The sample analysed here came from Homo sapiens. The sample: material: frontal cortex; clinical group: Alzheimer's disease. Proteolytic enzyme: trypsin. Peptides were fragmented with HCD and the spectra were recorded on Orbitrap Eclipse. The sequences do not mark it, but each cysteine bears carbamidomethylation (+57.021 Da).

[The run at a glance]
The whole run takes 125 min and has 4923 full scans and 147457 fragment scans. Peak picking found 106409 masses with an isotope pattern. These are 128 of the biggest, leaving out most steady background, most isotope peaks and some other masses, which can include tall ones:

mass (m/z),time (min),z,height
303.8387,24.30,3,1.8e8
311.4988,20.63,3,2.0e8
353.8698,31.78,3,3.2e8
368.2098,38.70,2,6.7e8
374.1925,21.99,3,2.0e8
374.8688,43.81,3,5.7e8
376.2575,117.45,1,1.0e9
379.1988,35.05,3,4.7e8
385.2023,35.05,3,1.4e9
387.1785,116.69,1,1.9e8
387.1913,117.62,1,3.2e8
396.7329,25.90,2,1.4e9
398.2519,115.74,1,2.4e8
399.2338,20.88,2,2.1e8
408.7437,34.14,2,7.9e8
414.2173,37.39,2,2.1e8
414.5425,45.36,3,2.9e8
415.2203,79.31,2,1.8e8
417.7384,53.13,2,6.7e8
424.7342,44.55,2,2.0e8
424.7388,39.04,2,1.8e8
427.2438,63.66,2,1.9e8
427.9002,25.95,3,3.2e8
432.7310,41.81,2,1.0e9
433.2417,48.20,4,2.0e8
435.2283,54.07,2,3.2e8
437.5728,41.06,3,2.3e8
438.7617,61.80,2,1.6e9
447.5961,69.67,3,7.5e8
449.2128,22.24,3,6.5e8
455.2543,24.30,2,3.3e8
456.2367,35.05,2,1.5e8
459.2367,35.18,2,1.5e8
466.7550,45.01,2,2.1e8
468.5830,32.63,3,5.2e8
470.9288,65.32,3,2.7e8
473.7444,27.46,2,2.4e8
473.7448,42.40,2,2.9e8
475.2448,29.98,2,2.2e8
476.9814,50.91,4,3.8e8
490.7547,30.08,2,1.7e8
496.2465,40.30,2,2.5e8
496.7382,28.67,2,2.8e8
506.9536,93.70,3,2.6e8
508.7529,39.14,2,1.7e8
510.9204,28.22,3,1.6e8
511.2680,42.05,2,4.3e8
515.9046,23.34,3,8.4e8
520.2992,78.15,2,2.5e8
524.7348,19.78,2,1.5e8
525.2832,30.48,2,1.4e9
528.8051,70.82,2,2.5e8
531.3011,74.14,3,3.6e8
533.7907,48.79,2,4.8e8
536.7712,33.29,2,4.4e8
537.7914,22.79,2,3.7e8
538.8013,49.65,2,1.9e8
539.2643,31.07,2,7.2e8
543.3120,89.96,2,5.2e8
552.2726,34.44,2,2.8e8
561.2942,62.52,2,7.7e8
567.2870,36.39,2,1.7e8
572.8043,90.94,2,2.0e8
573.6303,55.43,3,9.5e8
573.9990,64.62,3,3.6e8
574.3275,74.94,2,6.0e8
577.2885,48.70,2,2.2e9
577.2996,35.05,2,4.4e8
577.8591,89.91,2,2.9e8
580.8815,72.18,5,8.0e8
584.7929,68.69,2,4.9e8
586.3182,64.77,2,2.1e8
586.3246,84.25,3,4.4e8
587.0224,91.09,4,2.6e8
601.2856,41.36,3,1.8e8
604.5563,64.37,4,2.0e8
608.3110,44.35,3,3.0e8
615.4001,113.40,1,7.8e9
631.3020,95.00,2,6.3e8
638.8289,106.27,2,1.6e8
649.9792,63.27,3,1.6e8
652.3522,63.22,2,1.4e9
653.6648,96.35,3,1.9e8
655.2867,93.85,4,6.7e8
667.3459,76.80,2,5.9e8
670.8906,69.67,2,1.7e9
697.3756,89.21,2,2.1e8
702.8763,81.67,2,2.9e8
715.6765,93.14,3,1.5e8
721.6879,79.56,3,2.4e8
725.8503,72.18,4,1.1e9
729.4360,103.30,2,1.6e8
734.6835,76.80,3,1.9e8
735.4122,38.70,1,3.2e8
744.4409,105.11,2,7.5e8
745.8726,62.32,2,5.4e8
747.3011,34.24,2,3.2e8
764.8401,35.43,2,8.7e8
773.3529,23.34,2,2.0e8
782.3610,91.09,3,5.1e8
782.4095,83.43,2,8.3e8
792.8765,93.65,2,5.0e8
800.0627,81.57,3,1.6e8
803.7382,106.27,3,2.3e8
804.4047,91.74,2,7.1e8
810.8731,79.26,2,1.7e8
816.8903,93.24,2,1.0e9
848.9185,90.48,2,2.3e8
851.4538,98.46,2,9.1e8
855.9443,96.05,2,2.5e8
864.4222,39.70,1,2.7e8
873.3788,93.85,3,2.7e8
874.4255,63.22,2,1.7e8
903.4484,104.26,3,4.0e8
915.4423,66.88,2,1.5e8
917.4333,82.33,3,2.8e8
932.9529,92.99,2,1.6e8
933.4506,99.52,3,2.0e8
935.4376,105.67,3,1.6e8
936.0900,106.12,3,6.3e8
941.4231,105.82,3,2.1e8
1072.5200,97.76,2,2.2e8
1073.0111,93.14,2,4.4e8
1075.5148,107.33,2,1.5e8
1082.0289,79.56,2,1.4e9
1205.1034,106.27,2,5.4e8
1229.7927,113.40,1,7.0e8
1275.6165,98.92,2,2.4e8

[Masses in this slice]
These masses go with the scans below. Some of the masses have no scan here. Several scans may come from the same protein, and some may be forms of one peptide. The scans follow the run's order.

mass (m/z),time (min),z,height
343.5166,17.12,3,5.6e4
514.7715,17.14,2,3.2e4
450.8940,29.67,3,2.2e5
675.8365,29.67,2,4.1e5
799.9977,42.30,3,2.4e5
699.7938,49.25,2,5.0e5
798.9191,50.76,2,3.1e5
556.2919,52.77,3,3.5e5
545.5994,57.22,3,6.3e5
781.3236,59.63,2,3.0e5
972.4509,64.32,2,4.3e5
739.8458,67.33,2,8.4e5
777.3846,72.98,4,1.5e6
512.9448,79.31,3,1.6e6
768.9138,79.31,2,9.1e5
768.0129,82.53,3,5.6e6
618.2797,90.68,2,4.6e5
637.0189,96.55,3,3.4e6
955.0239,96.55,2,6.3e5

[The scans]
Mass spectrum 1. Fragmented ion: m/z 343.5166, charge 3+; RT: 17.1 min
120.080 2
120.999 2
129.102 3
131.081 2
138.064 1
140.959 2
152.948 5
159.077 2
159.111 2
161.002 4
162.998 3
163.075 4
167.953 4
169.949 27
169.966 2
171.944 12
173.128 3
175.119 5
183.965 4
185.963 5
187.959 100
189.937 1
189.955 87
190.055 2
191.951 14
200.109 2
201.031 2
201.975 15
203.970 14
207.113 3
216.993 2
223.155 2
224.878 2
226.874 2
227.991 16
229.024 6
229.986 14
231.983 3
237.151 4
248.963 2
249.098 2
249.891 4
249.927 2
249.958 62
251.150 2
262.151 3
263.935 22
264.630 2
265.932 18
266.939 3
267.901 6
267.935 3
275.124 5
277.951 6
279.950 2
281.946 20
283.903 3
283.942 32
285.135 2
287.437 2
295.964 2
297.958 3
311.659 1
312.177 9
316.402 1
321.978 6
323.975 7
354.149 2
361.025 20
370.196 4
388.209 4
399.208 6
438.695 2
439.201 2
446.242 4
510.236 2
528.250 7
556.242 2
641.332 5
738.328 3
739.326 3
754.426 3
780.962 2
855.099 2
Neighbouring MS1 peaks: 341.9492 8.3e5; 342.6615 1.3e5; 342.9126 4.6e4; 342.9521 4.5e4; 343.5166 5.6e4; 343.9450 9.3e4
Likeliest peptide: HHLIEHSR
Confidence: 90%
Also possible: -
From: Zinc finger E-box-binding homeobox 2 (ZEB2, O60315)
Identified fragments: 528.250 is y4 | 399.208 is y3 | 275.124 is b2 | 175.119 is y1 | 641.332 is y5 | 370.196 is b3-18 | 388.209 is b3 | 446.242 is y7^2 | 262.151 is y2 | 754.426 is y6 | 200.109 is y3^2 | 510.236 is y4-18 | 251.150 is b4^2 | 264.630 is y4^2 | 138.064 is b2^2

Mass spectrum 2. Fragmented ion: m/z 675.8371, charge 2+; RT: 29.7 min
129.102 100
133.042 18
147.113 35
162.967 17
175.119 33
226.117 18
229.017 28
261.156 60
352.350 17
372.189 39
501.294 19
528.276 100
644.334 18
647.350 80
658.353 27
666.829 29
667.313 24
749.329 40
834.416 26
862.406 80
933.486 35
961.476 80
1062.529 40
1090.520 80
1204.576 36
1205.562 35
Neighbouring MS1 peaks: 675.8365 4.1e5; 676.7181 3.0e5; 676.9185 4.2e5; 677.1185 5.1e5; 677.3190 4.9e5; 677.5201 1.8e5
Likeliest peptide: SRDMTTGIVENK
Confidence: 90%
Also possible: -
From: Guanine nucleotide-binding protein G(z) subunit alpha (GNAZ, P19086)
Identified fragments: 129.102 is y1-18 | 862.406 is b8 | 961.476 is b9 | 1090.520 is b10 | 261.156 is y2 | 749.329 is b7 | 1062.529 is a10 | 372.189 is y3-18 | 1204.576 is b11 | 933.486 is a9 | 147.113 is y1 | 666.829 is precursor-18^2 | 834.416 is a8

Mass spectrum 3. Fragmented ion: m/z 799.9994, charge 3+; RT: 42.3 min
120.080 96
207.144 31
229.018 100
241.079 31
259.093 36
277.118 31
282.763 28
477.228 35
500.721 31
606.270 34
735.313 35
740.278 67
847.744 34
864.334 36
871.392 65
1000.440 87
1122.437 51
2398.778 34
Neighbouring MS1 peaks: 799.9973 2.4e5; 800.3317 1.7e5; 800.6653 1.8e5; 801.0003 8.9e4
Likeliest peptide: LGRQDGDEEFEEEEEESENK
Confidence: 90%
Also possible: -
From: Zinc finger E-box-binding homeobox 2 (ZEB2, O60315)
Identified fragments: 120.080 is imm. F | 1000.440 is b9 | 871.392 is b8 | 1122.437 is y9 | 259.093 is int(EE) | 477.228 is y4 | 735.313 is y6 | 606.270 is y5 | 500.721 is b9^2 | 241.079 is int(EE-18) | 277.118 is int(EF)

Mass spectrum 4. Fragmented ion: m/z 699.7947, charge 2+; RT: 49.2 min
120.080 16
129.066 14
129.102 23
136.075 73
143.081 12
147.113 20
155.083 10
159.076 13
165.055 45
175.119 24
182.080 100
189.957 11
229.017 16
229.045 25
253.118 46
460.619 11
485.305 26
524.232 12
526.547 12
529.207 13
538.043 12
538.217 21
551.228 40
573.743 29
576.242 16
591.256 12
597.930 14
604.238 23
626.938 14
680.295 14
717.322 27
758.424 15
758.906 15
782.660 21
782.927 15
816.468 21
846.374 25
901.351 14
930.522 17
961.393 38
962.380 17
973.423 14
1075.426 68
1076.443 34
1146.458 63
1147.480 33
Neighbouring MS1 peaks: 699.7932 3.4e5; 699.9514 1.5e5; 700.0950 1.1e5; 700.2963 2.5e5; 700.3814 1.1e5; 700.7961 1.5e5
Likeliest peptide: SSEYHLEDNAAY
Confidence: 99%
Also possible: -
From: Guanine nucleotide-binding protein G(z) subunit alpha (GNAZ, P19086)
Identified fragments: 182.080 is y1 | 136.075 is imm. Y | 1075.426 is b9 | 1146.458 is b10 | 253.118 is y2 | 961.393 is b8 | 573.743 is b10^2 | 717.322 is b6 | 846.374 is b7 | 604.238 is b5 | 538.217 is b9^2 | 576.242 is a5 | 529.207 is b9-18^2 | 143.081 is int(AA)

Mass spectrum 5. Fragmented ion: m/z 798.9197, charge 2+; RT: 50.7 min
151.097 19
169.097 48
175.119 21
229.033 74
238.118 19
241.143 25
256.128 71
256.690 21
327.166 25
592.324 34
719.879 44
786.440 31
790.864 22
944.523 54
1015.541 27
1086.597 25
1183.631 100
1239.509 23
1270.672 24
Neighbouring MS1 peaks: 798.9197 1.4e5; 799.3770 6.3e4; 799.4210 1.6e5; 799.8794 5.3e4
Likeliest peptide: SAPASPAASAAGLAGQAAK
Confidence: 90%
Also possible: -
From: Isoform 6 of Calcium/calmodulin-dependent protein kinase type II subunit gamma (CAMK2G, Q13555-6) (or a close relative)
Identified fragments: 1183.631 is y14 | 256.128 is b3 | 944.523 is y11 | 169.097 is int(AP) | 719.879 is y17^2 | 592.324 is y14^2 | 786.440 is y9 | 1015.541 is y12 | 1086.597 is y13 | 327.166 is b4 | 1270.672 is y15 | 238.118 is b3-18

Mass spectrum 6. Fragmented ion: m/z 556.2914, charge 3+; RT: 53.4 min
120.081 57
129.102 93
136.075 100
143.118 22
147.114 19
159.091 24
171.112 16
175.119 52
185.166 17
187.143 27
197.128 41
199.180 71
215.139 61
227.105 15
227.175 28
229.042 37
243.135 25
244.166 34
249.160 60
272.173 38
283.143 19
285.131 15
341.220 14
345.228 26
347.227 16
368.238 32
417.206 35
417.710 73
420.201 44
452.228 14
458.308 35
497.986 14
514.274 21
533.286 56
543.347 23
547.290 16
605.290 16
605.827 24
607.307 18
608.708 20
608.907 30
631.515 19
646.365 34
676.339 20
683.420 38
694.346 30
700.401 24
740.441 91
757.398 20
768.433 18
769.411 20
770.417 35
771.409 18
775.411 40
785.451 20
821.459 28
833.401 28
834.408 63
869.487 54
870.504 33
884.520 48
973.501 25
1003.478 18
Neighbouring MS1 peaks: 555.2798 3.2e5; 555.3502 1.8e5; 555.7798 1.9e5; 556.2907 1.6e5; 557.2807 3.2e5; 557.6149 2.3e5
Likeliest peptide: EKGHLEPTELLMNR
Confidence: 99%
Also possible: -
From: Zinc finger E-box-binding homeobox 2 (ZEB2, O60315)
Identified fragments: 533.286 is y4 | 175.119 is y1 | 420.201 is y3 | 775.411 is y6 | 646.365 is y5 | 694.346 is b6 | 973.501 is y8 | 676.339 is b6-18 | 757.398 is y6-18 | 769.411 is y13^2 | 1003.478 is b9-18 | 547.290 is b5-18 | 452.228 is b4

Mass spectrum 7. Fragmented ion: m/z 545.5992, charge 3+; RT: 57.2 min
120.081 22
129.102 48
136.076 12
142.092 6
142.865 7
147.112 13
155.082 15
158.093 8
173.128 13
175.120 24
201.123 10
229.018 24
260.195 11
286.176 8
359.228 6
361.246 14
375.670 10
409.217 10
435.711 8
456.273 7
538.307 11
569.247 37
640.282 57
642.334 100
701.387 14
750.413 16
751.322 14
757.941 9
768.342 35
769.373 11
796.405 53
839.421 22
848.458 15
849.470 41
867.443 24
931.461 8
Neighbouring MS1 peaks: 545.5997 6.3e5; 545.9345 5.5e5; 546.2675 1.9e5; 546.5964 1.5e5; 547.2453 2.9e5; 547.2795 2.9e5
Likeliest peptide: RLWADPGAQACFSR
Confidence: 99%
Also possible: -
From: Guanine nucleotide-binding protein G(z) subunit alpha (GNAZ, P19086)
Identified fragments: 642.334 is b5 | 640.282 is y5 | 796.405 is b7 | 569.247 is y4 | 768.342 is y6 | 175.120 is y1 | 867.443 is b8 | 120.081 is imm. F | 155.082 is int(PG) | 751.322 is y6-17 | 409.217 is y3 | 375.670 is y6-18^2 | 158.093 is y1-17 | 456.273 is b3

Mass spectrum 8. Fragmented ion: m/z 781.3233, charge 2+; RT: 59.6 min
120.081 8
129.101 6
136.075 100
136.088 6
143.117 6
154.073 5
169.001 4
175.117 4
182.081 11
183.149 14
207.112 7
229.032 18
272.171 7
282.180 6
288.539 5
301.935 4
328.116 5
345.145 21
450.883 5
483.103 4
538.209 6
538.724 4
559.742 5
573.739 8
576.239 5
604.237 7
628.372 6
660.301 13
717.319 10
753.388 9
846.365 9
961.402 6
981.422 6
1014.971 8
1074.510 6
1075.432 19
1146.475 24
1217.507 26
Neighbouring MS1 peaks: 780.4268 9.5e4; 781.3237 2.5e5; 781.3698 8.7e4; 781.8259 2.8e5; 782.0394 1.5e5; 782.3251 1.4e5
Against scan 4, the neutral mass is about 163.06 Da heavier. Shared peaks include that scan's b5, b6, b7, b9, b10, b10^2 and y1.
Likeliest peptide: SSEYHLEDNAAYY
Confidence: 99%
Also possible: -
From: Guanine nucleotide-binding protein G(z) subunit alpha (GNAZ, P19086)
Identified fragments: 136.075 is imm. Y | 1217.507 is b11 | 1146.475 is b10 | 345.145 is y2 | 1075.432 is b9 | 182.081 is y1 | 717.319 is b6 | 846.365 is b7 | 573.739 is b10^2 | 604.237 is b5 | 576.239 is a5

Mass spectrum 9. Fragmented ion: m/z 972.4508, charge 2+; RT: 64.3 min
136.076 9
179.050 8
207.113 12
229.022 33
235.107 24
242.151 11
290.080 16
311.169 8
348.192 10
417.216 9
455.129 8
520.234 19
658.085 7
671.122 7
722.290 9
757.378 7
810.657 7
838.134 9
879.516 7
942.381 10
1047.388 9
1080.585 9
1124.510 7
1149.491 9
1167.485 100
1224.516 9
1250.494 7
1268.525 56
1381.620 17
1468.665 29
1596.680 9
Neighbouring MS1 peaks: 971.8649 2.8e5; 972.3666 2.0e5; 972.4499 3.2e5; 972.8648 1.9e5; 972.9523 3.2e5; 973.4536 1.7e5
Likeliest peptide: AYLQSITPQGYSDSEER
Confidence: 99%
Also possible: -
From: Zinc finger E-box-binding homeobox 2 (ZEB2, O60315)
Identified fragments: 1167.485 is y10 | 1268.525 is y11 | 1468.665 is y13 | 235.107 is b2 | 520.234 is y4 | 1381.620 is y12 | 207.113 is a2 | 242.151 is int(LQ) | 348.192 is b3 | 942.381 is y8 | 722.290 is y6 | 1149.491 is y10-18 | 136.076 is imm. Y

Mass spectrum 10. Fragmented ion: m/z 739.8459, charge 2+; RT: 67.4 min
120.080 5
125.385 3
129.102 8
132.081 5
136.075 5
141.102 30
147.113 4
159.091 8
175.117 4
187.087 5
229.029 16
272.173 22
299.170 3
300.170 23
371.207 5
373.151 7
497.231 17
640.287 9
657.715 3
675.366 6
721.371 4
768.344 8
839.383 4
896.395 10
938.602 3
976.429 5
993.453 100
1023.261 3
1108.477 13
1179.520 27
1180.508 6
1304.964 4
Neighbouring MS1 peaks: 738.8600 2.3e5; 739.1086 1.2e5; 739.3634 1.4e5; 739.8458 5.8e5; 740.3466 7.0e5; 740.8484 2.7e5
Against scan 7, this peptide measures about 156.10 Da lighter. The peaks in common include scan 7's y1, y5 and y6. Shifted by that mass: that scan's b3 to 300.170 (b2 here).
Likeliest peptide: LWADPGAQACFSR
Confidence: 99%
Also possible: -
From: Guanine nucleotide-binding protein G(z) subunit alpha (GNAZ, P19086)
Identified fragments: 993.453 is y9 | 1179.520 is y11 | 300.170 is b2 | 272.173 is a2 | 497.231 is y9^2 | 1108.477 is y10 | 896.395 is y8 | 640.287 is y5 | 768.344 is y6 | 159.091 is imm. W | 373.151 is int(WAD) | 976.429 is y9-17 | 120.080 is imm. F | 371.207 is b3 | 175.117 is y1 | 839.383 is y7

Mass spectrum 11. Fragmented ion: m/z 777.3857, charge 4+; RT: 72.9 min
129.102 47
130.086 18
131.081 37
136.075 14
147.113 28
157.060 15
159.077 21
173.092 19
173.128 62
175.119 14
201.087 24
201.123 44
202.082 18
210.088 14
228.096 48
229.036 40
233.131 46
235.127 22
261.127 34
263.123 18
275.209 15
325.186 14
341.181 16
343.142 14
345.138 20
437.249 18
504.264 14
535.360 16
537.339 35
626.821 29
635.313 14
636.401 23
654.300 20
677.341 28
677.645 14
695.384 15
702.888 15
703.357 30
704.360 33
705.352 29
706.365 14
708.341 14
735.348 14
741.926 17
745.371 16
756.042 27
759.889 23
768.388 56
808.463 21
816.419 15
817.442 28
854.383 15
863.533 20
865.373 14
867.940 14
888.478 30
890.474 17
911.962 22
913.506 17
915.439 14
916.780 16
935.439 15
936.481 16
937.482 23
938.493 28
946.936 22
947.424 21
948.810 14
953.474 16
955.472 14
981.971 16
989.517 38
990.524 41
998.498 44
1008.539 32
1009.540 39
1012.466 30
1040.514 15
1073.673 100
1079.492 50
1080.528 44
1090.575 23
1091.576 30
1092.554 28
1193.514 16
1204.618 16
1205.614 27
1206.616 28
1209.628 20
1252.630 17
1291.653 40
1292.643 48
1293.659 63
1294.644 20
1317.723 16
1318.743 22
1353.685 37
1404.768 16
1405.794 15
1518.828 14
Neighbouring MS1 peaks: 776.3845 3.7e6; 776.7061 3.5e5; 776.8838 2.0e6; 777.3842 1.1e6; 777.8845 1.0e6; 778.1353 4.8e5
Likeliest peptide: ASSISLDHNSVSSSSENSDEPLNLTFIKK
Confidence: 99%
Also possible: -
From: Zinc finger E-box-binding homeobox 2 (ZEB2, O60315)
Identified fragments: 1073.673 is y9 | 228.096 is b3-18 | 129.102 is y1-18 | 998.498 is y18^2 | 131.081 is a2 | 537.339 is y9^2 | 1012.466 is b10 | 147.113 is y1 | 636.401 is y5 | 159.077 is b2 | 863.533 is y7 | 130.086 is y1-17 | 1404.768 is y12 | 1317.723 is y11 | 916.780 is y25^3 | 535.360 is y4 | 341.181 is b4-18 | 702.888 is y12^2 | 275.209 is y2 | 325.186 is int(PLN) | 867.940 is y15^2 | 1518.828 is y13

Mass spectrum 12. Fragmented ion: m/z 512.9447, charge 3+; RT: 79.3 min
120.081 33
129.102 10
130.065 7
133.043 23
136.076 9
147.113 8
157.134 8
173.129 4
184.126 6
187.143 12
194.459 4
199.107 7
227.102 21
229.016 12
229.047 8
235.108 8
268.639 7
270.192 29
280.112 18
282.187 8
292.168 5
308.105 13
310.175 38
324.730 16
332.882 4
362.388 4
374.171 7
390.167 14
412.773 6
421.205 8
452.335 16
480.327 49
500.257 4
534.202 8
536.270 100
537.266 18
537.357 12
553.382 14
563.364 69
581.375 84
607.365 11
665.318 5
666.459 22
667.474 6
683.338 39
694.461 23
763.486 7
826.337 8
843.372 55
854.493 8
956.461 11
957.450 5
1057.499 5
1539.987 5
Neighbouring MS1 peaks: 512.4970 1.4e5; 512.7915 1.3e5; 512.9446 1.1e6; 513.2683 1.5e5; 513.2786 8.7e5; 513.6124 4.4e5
Likeliest peptide: RIPLTICFPEYK
Confidence: 99%
Also possible: -
From: Guanine nucleotide-binding protein G(z) subunit alpha (GNAZ, P19086)
Identified fragments: 536.270 is y4 | 581.375 is b5 | 563.364 is b5-18 | 843.372 is y6 | 480.327 is b4 | 683.338 is y5 | 310.175 is y2 | 120.081 is imm. F | 270.192 is b2 | 133.043 is imm. C(cam) | 694.461 is b6 | 227.102 is int(PE) | 280.112 is int(CF-28) | 452.335 is a4 | 553.382 is a5 | 390.167 is int(PEY) | 308.105 is int(CF) | 956.461 is y7 | 129.102 is y1-18 | 136.076 is imm. Y | 854.493 is b7 | 421.205 is y3-18 | 826.337 is y6-17 | 534.202 is int(CFPE) | 147.113 is y1 | 282.187 is b5-18^2 | 268.639 is y4^2 | 374.171 is int(FPE) | 199.107 is int(PE-28) | 184.126 is b3^2 | 292.168 is y2-18 | 1057.499 is y8

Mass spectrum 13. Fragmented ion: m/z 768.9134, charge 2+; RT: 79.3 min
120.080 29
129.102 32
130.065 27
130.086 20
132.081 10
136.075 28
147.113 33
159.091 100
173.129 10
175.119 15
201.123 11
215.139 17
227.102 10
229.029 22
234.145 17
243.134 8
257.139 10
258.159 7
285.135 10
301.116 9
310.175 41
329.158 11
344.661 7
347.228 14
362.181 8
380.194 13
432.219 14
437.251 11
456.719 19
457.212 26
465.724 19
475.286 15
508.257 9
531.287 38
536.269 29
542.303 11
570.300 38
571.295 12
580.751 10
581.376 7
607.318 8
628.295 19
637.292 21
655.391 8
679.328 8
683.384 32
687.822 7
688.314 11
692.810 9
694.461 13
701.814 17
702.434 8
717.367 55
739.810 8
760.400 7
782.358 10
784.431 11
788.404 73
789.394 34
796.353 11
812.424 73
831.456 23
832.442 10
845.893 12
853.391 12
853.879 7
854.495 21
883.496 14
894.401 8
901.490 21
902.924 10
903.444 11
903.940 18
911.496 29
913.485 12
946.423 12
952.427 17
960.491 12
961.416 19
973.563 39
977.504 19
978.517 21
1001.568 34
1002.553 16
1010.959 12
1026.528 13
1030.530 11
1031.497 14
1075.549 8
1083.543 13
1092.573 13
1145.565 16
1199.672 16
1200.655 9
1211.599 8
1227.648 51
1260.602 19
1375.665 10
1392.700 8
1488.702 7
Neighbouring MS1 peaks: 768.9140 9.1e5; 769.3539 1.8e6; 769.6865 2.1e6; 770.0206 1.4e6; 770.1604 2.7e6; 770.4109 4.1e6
The same neutral mass as scan 12, at another charge and at about the same time. The peaks in common include scan 12's b5, b6, b7, y1, y2 and y4.
Likeliest peptide: RIPLTICFPEYK
Confidence: 99%
Also possible: -
From: Guanine nucleotide-binding protein G(z) subunit alpha (GNAZ, P19086)
Identified fragments: 1227.648 is b10 | 310.175 is y2 | 973.563 is a8 | 1001.568 is b8 | 147.113 is y1 | 129.102 is y1-18 | 120.080 is imm. F | 536.269 is y4 | 136.075 is imm. Y | 854.495 is b7 | 130.086 is y1-17 | 694.461 is b6 | 581.376 is b5 | 760.400 is precursor-17^2

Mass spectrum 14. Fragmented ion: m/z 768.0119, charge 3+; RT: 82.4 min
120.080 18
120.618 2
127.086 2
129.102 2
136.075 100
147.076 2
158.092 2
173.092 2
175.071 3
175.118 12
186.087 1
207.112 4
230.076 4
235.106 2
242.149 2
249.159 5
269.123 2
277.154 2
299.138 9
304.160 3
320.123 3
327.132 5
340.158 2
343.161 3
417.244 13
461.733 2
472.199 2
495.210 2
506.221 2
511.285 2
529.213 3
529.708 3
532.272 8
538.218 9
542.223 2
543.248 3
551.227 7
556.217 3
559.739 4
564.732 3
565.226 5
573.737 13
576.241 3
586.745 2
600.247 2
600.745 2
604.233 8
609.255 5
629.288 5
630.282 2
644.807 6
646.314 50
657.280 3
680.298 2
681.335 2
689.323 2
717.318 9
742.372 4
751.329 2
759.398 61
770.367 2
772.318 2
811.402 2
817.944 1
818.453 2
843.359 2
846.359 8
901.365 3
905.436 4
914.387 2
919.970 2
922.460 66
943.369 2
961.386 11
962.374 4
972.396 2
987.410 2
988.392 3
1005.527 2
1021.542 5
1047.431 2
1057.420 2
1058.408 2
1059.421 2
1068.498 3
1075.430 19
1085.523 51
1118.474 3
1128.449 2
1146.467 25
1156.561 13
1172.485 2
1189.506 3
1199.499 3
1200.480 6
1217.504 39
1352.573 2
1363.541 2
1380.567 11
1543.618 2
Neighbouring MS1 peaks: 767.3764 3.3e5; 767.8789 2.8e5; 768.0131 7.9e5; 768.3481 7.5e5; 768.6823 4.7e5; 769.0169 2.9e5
Compared with scan 8, the neutral mass is about 740.38 Da heavier. Recurring here: that scan's b5, b6, b7, b9, b10, b10^2 and b11. Moved by the same mass: scan 8's y1 to 922.460 (y7 here), y2 to 1085.523 (y8 here).
Likeliest peptide: SSEYHLEDNAAYYLNDLER
Confidence: 99%
Also possible: -
From: Guanine nucleotide-binding protein G(z) subunit alpha (GNAZ, P19086)
Identified fragments: 136.075 is imm. Y | 922.460 is y7 | 759.398 is y6 | 1085.523 is y8 | 646.314 is y5 | 1217.504 is b11 | 1146.467 is b10 | 1075.430 is b9 | 1156.561 is y9 | 573.737 is b10^2 | 417.244 is y3 | 175.118 is y1 | 1380.567 is b12 | 961.386 is b8 | 299.138 is int(YY-28) | 717.318 is b6 | 538.218 is b9^2 | 532.272 is y4 | 846.359 is b7 | 604.233 is b5 | 1200.480 is b11-17 | 249.159 is int(YL-28) | 629.288 is y5-17 | 609.255 is b11^2 | 565.226 is b10-17^2 | 327.132 is int(YY) | 230.076 is int(DN) | 742.372 is y6-17 | 905.436 is y7-17 | 207.112 is int(AY-28) | 576.241 is a5 | 564.732 is b10-18^2 | 304.160 is y2 | 1189.506 is a11 | 529.213 is b9-18^2 | 529.708 is b9-17^2 | 343.161 is int(LND) | 1068.498 is y8-17 | 1118.474 is a10 | 175.071 is b2 | 1199.499 is b11-18 | 1128.449 is b10-18 | 147.076 is a2 | 1352.573 is a12 | 600.745 is b11-17^2 | 1047.431 is a9 | 772.318 is b13^2 | 689.323 is a6 | 1363.541 is b12-17 | 277.154 is int(YL) | 235.106 is int(AY) | 1058.408 is b9-17 | 1543.618 is b13 | 1057.420 is b9-18 | 600.247 is b11-18^2 | 506.221 is int(YLND) | 943.369 is b8-18 | 461.733 is y7^2 | 472.199 is int(LEDN) | 158.092 is y1-17 | 186.087 is int(NA)

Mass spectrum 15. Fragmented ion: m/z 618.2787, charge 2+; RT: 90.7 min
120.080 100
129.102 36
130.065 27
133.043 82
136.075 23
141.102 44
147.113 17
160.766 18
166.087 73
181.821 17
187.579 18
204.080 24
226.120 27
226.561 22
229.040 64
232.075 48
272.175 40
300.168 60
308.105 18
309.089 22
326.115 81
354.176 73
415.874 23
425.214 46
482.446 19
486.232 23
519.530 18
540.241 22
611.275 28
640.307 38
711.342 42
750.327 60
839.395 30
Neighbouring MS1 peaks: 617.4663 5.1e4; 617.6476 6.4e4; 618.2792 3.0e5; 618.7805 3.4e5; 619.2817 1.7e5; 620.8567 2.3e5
Likeliest peptide: LWADPGAQACF
Confidence: 99%
Also possible: -
From: Guanine nucleotide-binding protein G(z) subunit alpha (GNAZ, P19086)
Identified fragments: 120.080 is imm. F | 133.043 is imm. C(cam) | 326.115 is y2 | 166.087 is y1 | 354.176 is int(PGAQ) | 300.168 is b2 | 750.327 is y7 | 232.075 is int(AC) | 425.214 is int(PGAQA) | 711.342 is b7 | 272.175 is a2 | 640.307 is b6 | 839.395 is b8 | 204.080 is int(AC-28) | 486.232 is b4 | 308.105 is y2-18

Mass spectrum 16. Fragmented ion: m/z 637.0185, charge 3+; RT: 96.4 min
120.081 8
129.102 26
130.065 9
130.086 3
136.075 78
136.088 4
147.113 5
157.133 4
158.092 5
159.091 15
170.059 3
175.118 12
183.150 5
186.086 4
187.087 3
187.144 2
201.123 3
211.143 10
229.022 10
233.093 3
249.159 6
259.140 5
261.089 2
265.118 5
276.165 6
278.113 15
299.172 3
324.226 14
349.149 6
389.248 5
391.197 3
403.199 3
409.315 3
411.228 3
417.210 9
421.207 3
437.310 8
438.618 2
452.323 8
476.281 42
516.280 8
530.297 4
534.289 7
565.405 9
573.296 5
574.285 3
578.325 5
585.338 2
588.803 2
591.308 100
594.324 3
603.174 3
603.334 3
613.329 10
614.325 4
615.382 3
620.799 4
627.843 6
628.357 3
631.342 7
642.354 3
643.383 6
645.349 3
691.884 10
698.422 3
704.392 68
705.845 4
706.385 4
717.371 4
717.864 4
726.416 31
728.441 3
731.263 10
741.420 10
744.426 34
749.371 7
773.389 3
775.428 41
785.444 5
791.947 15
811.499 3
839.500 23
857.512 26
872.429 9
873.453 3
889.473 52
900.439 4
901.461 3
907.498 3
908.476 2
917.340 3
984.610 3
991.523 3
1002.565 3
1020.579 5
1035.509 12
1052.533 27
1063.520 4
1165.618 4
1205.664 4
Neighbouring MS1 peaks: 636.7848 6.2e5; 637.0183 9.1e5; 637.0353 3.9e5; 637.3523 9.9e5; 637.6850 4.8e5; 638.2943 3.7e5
Likeliest peptide: EYKPLIIYNAIDSLTR
Confidence: 98%
Also possible: -
From: Guanine nucleotide-binding protein G(z) subunit alpha (GNAZ, P19086)
Identified fragments: 591.308 is y5 | 136.075 is imm. Y | 704.392 is y6 | 889.473 is y8 | 476.281 is y4 | 775.428 is y7 | 744.426 is b6 | 726.416 is b6-18 | 1052.533 is y9 | 857.512 is b7 | 839.500 is b7-18 | 278.113 is int(YN) | 324.226 is int(PLI) | 175.118 is y1 | 1035.509 is y9-17 | 211.143 is int(PL) | 613.329 is b5-18 | 437.310 is int(PLII) | 452.323 is int(KPLI) | 631.342 is b5 | 276.165 is y2 | 349.149 is int(YNA) | 259.140 is y2-17 | 573.296 is y5-18 | 1020.579 is b8 | 389.248 is y3 | 265.118 is a2 | 158.092 is y1-17 | 183.150 is int(PL-28) | 186.086 is int(NA) | 1165.618 is y10 | 1002.565 is b8-18 | 391.197 is int(IYN) | 201.123 is int(SL) | 603.334 is b10^2 | 403.199 is b3-18 | 594.324 is b10-18^2 | 574.285 is y5-17 | 299.172 is int(NAI) | 421.207 is b3

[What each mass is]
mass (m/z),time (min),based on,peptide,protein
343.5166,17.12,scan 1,HHLIEHSR,ZEB2
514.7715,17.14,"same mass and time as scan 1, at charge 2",HHLIEHSR,ZEB2
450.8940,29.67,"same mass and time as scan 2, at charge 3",SRDMTTGIVENK,GNAZ
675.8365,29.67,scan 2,SRDMTTGIVENK,GNAZ
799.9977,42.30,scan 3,LGRQDGDEEFEEEEEESENK,ZEB2
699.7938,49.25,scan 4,SSEYHLEDNAAY,GNAZ
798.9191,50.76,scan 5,SAPASPAASAAGLAGQAAK,CAMK2G (or a close relative)
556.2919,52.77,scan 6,EKGHLEPTELLMNR,ZEB2
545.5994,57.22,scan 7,RLWADPGAQACFSR,GNAZ
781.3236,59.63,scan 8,SSEYHLEDNAAYY,GNAZ
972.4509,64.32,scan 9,AYLQSITPQGYSDSEER,ZEB2
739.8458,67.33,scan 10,LWADPGAQACFSR,GNAZ
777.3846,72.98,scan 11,ASSISLDHNSVSSSSENSDEPLNLTFIKK,ZEB2
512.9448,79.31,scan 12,RIPLTICFPEYK,GNAZ
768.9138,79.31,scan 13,RIPLTICFPEYK,GNAZ
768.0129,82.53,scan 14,SSEYHLEDNAAYYLNDLER,GNAZ
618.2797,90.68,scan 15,LWADPGAQACF,GNAZ
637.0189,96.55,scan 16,EYKPLIIYNAIDSLTR,GNAZ
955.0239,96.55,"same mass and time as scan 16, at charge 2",EYKPLIIYNAIDSLTR,GNAZ

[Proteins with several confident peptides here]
- Scans 1, 3, 6, 9 and 11: 5 peptides of Zinc finger E-box-binding homeobox 2 (ZEB2, O60315). These scans cover residues 839-867, 1040-1047, 1097-1127 and 1151-1170 of its 1214 residues.
- Scans 2, 4, 7, 8, 10, 12, 13, 14, 15 and 16: 9 peptides of Guanine nucleotide-binding protein G(z) subunit alpha (GNAZ, P19086). These scans cover residues 68-83, 130-162, 178-189 and 281-292 of its 355 residues.